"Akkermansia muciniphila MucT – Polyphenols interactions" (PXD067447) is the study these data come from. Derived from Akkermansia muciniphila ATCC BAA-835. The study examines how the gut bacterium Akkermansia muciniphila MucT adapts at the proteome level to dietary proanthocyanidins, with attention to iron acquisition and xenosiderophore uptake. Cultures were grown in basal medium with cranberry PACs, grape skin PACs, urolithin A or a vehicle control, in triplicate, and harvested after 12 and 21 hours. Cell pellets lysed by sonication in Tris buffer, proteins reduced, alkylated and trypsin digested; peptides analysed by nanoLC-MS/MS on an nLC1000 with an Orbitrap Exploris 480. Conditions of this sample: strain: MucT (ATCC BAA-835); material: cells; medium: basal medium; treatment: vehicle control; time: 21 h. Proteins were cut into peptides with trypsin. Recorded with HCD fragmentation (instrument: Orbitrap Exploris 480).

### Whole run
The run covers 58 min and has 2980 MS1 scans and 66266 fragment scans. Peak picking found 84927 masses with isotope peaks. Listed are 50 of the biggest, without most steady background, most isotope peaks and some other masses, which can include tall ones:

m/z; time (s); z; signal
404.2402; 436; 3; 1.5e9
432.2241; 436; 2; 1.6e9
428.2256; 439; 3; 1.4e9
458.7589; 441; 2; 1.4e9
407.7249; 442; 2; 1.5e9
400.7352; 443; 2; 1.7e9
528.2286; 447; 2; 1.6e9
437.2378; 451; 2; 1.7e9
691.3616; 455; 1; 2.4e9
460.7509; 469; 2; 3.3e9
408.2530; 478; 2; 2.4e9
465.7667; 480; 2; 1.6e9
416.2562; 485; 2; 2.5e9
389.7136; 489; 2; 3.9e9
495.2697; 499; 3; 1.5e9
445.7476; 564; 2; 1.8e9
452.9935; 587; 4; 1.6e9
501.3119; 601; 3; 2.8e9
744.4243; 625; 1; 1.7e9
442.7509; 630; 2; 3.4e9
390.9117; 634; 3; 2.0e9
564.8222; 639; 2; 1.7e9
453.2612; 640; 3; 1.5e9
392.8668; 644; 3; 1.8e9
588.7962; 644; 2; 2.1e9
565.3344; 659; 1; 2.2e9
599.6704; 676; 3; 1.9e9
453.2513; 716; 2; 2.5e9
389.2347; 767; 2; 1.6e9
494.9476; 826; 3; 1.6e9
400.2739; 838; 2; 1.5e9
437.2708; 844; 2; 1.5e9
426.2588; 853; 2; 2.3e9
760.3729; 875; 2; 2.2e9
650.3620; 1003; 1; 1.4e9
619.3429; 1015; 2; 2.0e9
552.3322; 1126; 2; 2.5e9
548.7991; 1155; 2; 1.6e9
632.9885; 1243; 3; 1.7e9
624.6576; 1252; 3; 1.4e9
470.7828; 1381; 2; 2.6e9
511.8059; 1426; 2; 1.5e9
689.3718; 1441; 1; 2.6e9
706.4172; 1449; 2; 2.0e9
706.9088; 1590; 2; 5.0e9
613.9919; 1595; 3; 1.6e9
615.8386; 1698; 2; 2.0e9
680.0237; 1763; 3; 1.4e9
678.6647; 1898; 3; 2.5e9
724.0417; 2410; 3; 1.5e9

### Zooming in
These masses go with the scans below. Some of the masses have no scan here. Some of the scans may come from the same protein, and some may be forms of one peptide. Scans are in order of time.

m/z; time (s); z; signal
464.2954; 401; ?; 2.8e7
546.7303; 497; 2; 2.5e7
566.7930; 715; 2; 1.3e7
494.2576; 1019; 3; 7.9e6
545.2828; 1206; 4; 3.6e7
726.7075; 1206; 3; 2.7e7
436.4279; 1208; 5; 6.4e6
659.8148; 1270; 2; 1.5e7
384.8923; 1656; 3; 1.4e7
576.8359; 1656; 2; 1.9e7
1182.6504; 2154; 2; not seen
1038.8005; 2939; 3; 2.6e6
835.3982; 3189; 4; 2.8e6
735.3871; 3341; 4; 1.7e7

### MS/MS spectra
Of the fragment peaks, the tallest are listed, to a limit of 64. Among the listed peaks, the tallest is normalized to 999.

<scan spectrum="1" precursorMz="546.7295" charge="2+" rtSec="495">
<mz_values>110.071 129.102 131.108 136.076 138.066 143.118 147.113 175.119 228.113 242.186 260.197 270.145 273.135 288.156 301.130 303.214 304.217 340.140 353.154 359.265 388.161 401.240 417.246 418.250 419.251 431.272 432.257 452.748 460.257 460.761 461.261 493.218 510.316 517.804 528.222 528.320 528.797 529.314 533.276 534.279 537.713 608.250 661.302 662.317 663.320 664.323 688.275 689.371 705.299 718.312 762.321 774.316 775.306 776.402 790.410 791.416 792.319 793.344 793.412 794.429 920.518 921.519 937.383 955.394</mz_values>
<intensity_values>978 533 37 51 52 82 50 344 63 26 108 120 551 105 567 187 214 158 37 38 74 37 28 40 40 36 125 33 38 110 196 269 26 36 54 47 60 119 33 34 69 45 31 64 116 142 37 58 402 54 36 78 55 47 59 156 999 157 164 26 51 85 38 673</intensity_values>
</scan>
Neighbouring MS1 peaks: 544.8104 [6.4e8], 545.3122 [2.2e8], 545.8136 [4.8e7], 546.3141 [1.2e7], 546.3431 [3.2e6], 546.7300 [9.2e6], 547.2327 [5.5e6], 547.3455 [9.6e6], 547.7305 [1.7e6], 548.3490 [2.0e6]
Hits:
#1 HYSPDTNCR - confident
Source protein: site-specific DNA-methyltransferase (adenine-specific) (Amuc_1521, B2ULF5)
Fragment assignments: y1 at 175.12; y4 at 493.22; y5 at 608.25; y6 at 705.30; y6^2 at 353.15; y8 at 955.39; b2 at 301.13; b3 at 388.16; y6-17 at 688.28; y7-18 at 774.32; y7-17 at 775.31; y8-18 at 937.38; a2 at 273.14; imm(H) at 110.07; imm(Y) at 136.08

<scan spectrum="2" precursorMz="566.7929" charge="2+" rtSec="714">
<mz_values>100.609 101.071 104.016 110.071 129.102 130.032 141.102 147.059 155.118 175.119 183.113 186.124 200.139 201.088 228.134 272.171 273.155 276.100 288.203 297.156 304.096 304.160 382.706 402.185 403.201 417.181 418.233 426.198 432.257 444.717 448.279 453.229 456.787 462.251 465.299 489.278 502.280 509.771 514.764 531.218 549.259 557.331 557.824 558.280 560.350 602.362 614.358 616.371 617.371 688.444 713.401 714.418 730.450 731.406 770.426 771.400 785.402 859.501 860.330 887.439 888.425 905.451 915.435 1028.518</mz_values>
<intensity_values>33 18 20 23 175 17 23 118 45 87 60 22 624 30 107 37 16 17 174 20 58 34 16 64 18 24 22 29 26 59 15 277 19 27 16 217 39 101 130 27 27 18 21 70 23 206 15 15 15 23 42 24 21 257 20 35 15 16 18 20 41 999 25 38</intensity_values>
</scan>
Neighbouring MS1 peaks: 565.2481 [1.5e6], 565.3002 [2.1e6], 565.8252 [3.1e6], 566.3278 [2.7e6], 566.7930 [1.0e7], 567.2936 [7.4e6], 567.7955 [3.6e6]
Hits:
#1 NIC(pam)EIGKER - fairly confident
Source protein: site-specific DNA-methyltransferase (adenine-specific) (Amuc_1521, B2ULF5)
Fragment assignments: y1 at 175.12; y2 at 304.16; y3 at 432.26; y4 at 489.28; y5 at 602.36; y6 at 731.41; y7 at 905.45; y7^2 at 453.23; y8^2 at 509.77; b2 at 228.13; b3 at 402.19; b4 at 531.22; y6-18 at 713.40; y7-18 at 887.44; y7-17 at 888.43; y7-17^2 at 444.72; a2 at 200.14; parent-17^2 at 558.28; int(GK) at 186.12; int(C(pam)E-28) at 276.10; int(C(pam)E) at 304.10; int(IC(pam)E) at 417.18

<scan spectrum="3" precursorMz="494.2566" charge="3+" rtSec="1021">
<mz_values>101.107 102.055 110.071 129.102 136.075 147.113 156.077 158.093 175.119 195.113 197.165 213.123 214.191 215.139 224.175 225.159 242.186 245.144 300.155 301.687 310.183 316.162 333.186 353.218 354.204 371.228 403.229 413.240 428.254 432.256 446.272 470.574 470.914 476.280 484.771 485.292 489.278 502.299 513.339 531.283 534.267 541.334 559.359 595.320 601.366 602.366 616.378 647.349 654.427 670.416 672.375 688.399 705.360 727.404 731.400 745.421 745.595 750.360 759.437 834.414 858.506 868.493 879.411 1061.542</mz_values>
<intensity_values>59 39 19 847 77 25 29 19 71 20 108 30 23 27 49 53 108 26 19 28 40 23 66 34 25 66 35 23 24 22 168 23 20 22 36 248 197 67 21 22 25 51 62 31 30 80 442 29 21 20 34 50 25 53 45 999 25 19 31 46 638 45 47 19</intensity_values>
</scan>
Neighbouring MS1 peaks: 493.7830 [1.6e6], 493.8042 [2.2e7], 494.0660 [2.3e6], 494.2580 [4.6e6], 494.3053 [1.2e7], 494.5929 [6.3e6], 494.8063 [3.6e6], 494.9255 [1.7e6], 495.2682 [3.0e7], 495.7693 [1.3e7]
Compared with scan 2, the neutral mass is about 348.18 Da heavier. The peaks in common include scan 2's y1, y3, y4, y5 and y6. Moved by the same mass: scan 2's b3 to 750.36 (b7 here), b4 to 879.41 (b8 here).
Hits:
#1 AGYKNICEIGKER - fairly confident
Source protein: site-specific DNA-methyltransferase (adenine-specific) (Amuc_1521, B2ULF5)
Fragment assignments: y1 at 175.12; y3 at 432.26; y4 at 489.28; y4^2 at 245.14; y5 at 602.37; y5^2 at 301.69; y6 at 731.40; y7 at 834.41; y9 at 1061.54; y9^2 at 531.28; y10^2 at 595.32; y12^2 at 705.36; b5 at 534.27; b6 at 647.35; b7 at 750.36; b8 at 879.41; y1-17 at 158.09; imm(K) at 101.11; imm(E) at 102.06; imm(Y) at 136.08

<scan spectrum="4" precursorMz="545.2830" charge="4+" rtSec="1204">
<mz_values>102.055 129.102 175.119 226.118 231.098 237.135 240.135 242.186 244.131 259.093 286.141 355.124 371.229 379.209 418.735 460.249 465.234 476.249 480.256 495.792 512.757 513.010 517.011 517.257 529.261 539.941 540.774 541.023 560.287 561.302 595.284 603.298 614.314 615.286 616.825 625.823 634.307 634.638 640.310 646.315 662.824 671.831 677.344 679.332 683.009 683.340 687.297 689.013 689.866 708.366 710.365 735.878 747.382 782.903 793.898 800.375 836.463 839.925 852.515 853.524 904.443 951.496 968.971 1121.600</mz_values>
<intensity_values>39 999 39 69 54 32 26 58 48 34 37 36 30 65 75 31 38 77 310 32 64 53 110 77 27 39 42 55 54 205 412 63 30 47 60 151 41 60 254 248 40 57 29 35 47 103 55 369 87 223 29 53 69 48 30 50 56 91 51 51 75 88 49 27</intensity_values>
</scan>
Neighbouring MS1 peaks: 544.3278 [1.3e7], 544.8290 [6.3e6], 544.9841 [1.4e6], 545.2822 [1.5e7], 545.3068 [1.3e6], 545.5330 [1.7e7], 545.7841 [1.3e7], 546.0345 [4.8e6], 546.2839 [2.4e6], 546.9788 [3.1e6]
Hits:
#1 IKEENADKEGIDKLDTGFR - confident
Source protein: site-specific DNA-methyltransferase (adenine-specific) (Amuc_1521, B2ULF5)
Fragment assignments: y1 at 175.12; y3 at 379.21; y4 at 480.26; y5 at 595.28; y6 at 708.37; y7 at 836.46; y7^2 at 418.74; y8 at 951.50; y8^2 at 476.25; y10 at 1121.60; y10^2 at 561.30; y11^2 at 625.82; y12^2 at 689.87; y12^3 at 460.25; y13^2 at 747.38; y14^2 at 782.90; y15^2 at 839.93; y15^3 at 560.29; y16^2 at 904.44; y16^3 at 603.30; y17^2 at 968.97; y17^3 at 646.32; y18^3 at 689.01; y18^4 at 517.01; b2 at 242.19; b3 at 371.23; b5 at 614.31; b7 at 800.38; b9^2 at 529.26; b12^2 at 671.83; b13^2 at 735.88; b12-18^2 at 662.82; parent-18^4 at 540.77; parent-17^4 at 541.02; int(EE-28) at 231.10; int(DK) at 244.13; int(EE) at 259.09; int(GID) at 286.14; imm(E) at 102.06; y18^4 iso1 at 517.26

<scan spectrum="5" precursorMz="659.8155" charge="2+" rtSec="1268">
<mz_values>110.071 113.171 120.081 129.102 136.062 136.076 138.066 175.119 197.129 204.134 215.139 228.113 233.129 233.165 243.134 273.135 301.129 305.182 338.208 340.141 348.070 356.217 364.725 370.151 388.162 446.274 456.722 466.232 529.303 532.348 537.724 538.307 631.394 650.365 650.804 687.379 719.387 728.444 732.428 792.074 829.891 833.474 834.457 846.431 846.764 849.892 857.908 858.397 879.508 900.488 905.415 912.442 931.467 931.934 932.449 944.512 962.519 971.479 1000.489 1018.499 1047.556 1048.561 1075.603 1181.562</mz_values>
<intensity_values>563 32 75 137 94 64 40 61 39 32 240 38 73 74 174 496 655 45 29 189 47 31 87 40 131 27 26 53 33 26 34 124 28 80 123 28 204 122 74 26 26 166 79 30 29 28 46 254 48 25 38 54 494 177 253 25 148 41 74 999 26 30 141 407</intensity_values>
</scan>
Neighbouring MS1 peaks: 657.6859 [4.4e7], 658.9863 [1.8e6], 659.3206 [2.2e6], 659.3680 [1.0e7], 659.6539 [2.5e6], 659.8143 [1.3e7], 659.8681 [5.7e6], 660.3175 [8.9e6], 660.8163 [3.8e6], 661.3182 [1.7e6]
Relative to scan 1, this peptide measures about 226.17 Da heavier. Recurring here: that scan's b2 and b3. Shifted by that mass, divided by the ion's charge: scan 1's y4 to 719.39 (y6 here), y6 to 931.47 (y8 here), y6^2 to 466.23 (y8^2 here), y8 to 1181.56 (y10 here).
Hits:
#1 HYSPDTNCRIL - confident
Source protein: site-specific DNA-methyltransferase (adenine-specific) (Amuc_1521, B2ULF5)
Fragment assignments: y6 at 719.39; y8 at 931.47; y8^2 at 466.23; y9 at 1018.50; y10 at 1181.56; b2 at 301.13; b3 at 388.16; b9^2 at 537.72; y9-18 at 1000.49; b3-18 at 370.15; a2 at 273.14; parent-18^2 at 650.80; imm(H) at 110.07; imm(Y) at 136.08
Further peaks fit a co-eluting peptide: EILETAEKVTGK, charge 2, m/z 659.37; its peaks: y2 at 204.13; b2 at 243.13; y3 at 305.18; b3 at 356.22; y5 at 532.35; y7 at 732.43; y8 at 833.47; y9 at 962.52; y10 at 1075.60

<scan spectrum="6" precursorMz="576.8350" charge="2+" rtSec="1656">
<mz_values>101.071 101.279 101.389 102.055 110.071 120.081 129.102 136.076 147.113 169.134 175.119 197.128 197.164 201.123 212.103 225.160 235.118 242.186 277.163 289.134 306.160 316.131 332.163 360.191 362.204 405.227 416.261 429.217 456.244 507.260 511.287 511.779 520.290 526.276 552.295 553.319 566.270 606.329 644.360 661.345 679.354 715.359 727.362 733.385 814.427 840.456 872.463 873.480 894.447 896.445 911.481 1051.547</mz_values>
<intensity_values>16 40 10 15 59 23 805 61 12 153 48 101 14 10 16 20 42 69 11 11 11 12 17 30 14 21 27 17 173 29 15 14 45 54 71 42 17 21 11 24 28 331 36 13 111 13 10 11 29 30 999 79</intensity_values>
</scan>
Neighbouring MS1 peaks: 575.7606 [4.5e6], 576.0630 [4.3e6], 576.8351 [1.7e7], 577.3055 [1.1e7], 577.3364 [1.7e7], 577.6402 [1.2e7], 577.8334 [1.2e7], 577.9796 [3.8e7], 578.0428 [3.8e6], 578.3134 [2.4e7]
Hits:
#1 LKPVYFVMR - confident
Source protein: site-specific DNA-methyltransferase (adenine-specific) (Amuc_1521, B2ULF5)
Fragment assignments: y1 at 175.12; y2 at 306.16; y3 at 405.23; y4 at 552.30; y5 at 715.36; y6 at 814.43; y7 at 911.48; y7^2 at 456.24; y8^2 at 520.29; b2 at 242.19; y2-17 at 289.13; y7-17 at 894.45; y8-17^2 at 511.78; b2-17 at 225.16; int(PV-28) at 169.13; int(PV) at 197.13; int(PVY) at 360.19; int(PVYF) at 507.26; int(PVYFV) at 606.33; imm(F) at 120.08; imm(Y) at 136.08

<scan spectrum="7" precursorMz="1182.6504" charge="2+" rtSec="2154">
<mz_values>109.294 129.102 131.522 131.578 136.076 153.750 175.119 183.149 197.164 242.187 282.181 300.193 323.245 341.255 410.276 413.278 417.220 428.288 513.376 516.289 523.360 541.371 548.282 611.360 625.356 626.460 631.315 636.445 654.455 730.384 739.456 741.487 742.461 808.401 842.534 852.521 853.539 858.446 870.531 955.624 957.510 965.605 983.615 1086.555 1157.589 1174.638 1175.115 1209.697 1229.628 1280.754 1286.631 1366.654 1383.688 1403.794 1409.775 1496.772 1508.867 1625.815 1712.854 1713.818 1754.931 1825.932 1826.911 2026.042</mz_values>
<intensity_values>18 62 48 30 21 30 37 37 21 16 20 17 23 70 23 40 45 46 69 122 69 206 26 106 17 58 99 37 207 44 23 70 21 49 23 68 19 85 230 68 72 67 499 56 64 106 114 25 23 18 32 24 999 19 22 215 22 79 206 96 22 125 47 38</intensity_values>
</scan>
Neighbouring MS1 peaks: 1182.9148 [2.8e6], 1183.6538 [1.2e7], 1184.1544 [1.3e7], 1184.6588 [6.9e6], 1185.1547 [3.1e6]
Hits:
#1 VNLMYDILHEGNIIKPPKGGR - tentative
Source protein: site-specific DNA-methyltransferase (adenine-specific) (Amuc_1521, B2ULF5), if the peptide is right
Fragment assignments: y1 at 175.12; y6 at 611.36; y7 at 739.46; b14 at 1625.82; imm(Y) at 136.08

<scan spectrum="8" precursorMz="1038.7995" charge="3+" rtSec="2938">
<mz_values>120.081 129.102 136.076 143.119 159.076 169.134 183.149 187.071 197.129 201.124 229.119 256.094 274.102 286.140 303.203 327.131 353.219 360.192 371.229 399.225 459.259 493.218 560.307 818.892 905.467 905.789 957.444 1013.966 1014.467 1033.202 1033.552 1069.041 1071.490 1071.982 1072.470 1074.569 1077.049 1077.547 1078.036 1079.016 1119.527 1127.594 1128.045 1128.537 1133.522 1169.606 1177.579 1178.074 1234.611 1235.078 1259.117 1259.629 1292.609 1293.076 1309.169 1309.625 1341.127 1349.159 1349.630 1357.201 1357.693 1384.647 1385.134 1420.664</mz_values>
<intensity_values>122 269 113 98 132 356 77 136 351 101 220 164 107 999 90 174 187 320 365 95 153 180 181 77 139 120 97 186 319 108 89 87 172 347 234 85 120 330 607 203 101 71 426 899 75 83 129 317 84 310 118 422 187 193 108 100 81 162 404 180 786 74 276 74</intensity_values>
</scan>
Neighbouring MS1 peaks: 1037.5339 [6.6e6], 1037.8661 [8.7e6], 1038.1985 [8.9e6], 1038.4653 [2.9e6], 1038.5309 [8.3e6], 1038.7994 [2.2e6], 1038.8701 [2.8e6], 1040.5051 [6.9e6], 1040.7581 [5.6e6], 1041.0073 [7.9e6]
Hits:
#1 DASAANDN(deam)VIDNFEQIFRHYSPDTNCR picked at isotope +1 - leaning
#2 DASAANDNVIDN(deam)FEQIFRHYSPDTNCR picked at isotope +1 - doubtful
#3 DASAAN(deam)DNVIDNFEQIFRHYSPDTNCR picked at isotope +1 - doubtful
Source protein: site-specific DNA-methyltransferase (adenine-specific) (Amuc_1521, B2ULF5)
Fragment assignments (best match): y4 at 493.22; y13^2 at 818.89; y16^2 at 1013.97; y17^2 at 1071.49; y18^2 at 1128.05; y19^2 at 1177.58; y20^2 at 1235.08; y21^2 at 1292.61; y22^2 at 1349.63; y23^2 at 1385.13; y24^2 at 1420.66; b2 at 187.07; b3 at 274.10; y18-17^2 at 1119.53; b3-18 at 256.09; b4-18 at 327.13; a2 at 159.08; imm(F) at 120.08; imm(Y) at 136.08; y16^2 iso1 at 1014.47; y18^2 iso1 at 1128.54; y19^2 iso1 at 1178.07

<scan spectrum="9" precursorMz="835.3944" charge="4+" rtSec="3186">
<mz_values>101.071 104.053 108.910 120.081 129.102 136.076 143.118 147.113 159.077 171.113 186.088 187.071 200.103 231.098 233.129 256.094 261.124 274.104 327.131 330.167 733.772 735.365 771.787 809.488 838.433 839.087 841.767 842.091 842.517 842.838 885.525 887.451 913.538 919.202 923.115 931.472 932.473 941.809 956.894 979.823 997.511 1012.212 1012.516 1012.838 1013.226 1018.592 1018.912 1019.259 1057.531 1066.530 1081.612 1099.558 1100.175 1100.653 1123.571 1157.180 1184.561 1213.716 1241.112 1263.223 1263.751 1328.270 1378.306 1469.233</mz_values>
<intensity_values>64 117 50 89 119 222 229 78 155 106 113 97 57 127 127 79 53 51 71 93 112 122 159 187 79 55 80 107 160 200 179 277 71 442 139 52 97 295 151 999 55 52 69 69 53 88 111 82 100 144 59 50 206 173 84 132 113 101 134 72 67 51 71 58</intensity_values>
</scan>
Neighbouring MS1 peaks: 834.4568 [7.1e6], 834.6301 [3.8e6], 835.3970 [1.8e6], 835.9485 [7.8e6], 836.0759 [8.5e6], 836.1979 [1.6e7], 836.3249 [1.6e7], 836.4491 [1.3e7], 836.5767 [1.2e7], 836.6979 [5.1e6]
Hits:
#1 DASAANDNVIDNFEQIFRHYSPDTNCRIL - tentative
Source protein: site-specific DNA-methyltransferase (adenine-specific) (Amuc_1521, B2ULF5), if the peptide is right
Fragment assignments: y8 at 931.47; y19^2 at 1184.56; y20^2 at 1241.11; b2 at 187.07; b3 at 274.10; b3-18 at 256.09; b4-18 at 327.13; a2 at 159.08; imm(Q) at 101.07; imm(F) at 120.08; imm(Y) at 136.08

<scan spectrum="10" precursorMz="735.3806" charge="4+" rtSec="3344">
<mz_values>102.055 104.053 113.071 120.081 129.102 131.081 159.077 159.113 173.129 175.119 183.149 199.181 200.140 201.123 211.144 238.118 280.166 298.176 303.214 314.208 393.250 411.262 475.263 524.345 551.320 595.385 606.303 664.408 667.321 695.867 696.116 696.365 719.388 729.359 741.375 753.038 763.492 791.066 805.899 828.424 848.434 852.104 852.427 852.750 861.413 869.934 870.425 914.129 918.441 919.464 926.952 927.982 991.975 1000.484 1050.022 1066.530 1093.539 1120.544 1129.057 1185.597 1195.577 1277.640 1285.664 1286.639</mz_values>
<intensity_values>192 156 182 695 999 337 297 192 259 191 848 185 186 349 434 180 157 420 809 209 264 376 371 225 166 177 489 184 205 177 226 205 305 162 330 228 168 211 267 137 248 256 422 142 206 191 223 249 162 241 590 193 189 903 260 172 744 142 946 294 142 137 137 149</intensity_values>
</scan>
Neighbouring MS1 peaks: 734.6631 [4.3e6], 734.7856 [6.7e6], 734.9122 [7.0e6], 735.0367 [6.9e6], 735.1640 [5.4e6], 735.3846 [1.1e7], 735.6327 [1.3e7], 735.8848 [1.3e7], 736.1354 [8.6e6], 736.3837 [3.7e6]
Hits:
#1 GTPLSLIASVFNQEGTKEFAELMGDKR - confident
Source protein: site-specific DNA-methyltransferase (adenine-specific) (Amuc_1521, B2ULF5)
Fragment assignments: y1 at 175.12; y2 at 303.21; y4 at 475.26; y5 at 606.30; y6 at 719.39; y7 at 848.43; y8 at 919.46; y9 at 1066.53; y10 at 1195.58; y13^2 at 741.38; y14^2 at 805.90; y15^2 at 869.93; y16^2 at 926.95; y17^2 at 1000.48; y17^3 at 667.32; y18^2 at 1050.02; y19^2 at 1093.54; y19^3 at 729.36; y20^2 at 1129.06; y20^3 at 753.04; y21^2 at 1185.60; y22^3 at 828.42; y23^2 at 1285.66; y25^4 at 695.87; b2 at 159.08; y15-17^2 at 861.41; y16-17^2 at 918.44; y17-17^2 at 991.98; y20-17^2 at 1120.54; b3-18 at 238.12; b6-18 at 551.32; b7-18 at 664.41; b18-18^2 at 927.98; a2 at 131.08; int(LS-28) at 173.13; int(PL-28) at 183.15; int(LS) at 201.12; int(PL) at 211.14; int(PLS-18) at 280.17; int(PLS) at 298.18; int(LSL) at 314.21; int(PLSL) at 411.26; int(PLSLI) at 524.35; int(PLSLIA) at 595.39; imm(E) at 102.06; imm(M) at 104.05; imm(F) at 120.08; y25^4 iso1 at 696.12; y25^4 iso2 at 696.37

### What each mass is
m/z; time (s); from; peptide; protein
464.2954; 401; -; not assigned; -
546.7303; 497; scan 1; HYSPDTNCR; site-specific DNA-methyltransferase (adenine-specific) (B2ULF5)
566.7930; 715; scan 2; NIC(pam)EIGKER; site-specific DNA-methyltransferase (adenine-specific) (B2ULF5)
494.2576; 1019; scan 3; AGYKNICEIGKER; site-specific DNA-methyltransferase (adenine-specific) (B2ULF5)
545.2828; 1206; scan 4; IKEENADKEGIDKLDTGFR; site-specific DNA-methyltransferase (adenine-specific) (B2ULF5)
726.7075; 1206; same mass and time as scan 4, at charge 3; IKEENADKEGIDKLDTGFR; site-specific DNA-methyltransferase (adenine-specific) (B2ULF5)
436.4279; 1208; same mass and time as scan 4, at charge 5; IKEENADKEGIDKLDTGFR; site-specific DNA-methyltransferase (adenine-specific) (B2ULF5)
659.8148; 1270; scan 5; HYSPDTNCRIL; site-specific DNA-methyltransferase (adenine-specific) (B2ULF5)
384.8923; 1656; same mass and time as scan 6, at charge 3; LKPVYFVMR; site-specific DNA-methyltransferase (adenine-specific) (B2ULF5)
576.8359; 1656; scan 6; LKPVYFVMR; site-specific DNA-methyltransferase (adenine-specific) (B2ULF5)
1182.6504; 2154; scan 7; VNLMYDILHEGNIIKPPKGGR (uncertain); site-specific DNA-methyltransferase (adenine-specific) (B2ULF5), if the peptide is right
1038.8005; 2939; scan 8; DASAANDN(deam)VIDNFEQIFRHYSPDTNCR picked at isotope +1 (uncertain); site-specific DNA-methyltransferase (adenine-specific) (B2ULF5)
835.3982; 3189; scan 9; DASAANDNVIDNFEQIFRHYSPDTNCRIL (uncertain); site-specific DNA-methyltransferase (adenine-specific) (B2ULF5), if the peptide is right
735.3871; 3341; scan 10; GTPLSLIASVFNQEGTKEFAELMGDKR; site-specific DNA-methyltransferase (adenine-specific) (B2ULF5)

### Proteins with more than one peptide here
- Scans 1, 2, 3, 4, 5, 6, 8 and 10: 8 peptides of site-specific DNA-methyltransferase (adenine-specific) (Amuc_1521, B2ULF5). These scans cover residues 367-393, 466-478, 486-504 and 595-632 of its 632 residues. Scans 7 and 9 may belong here too.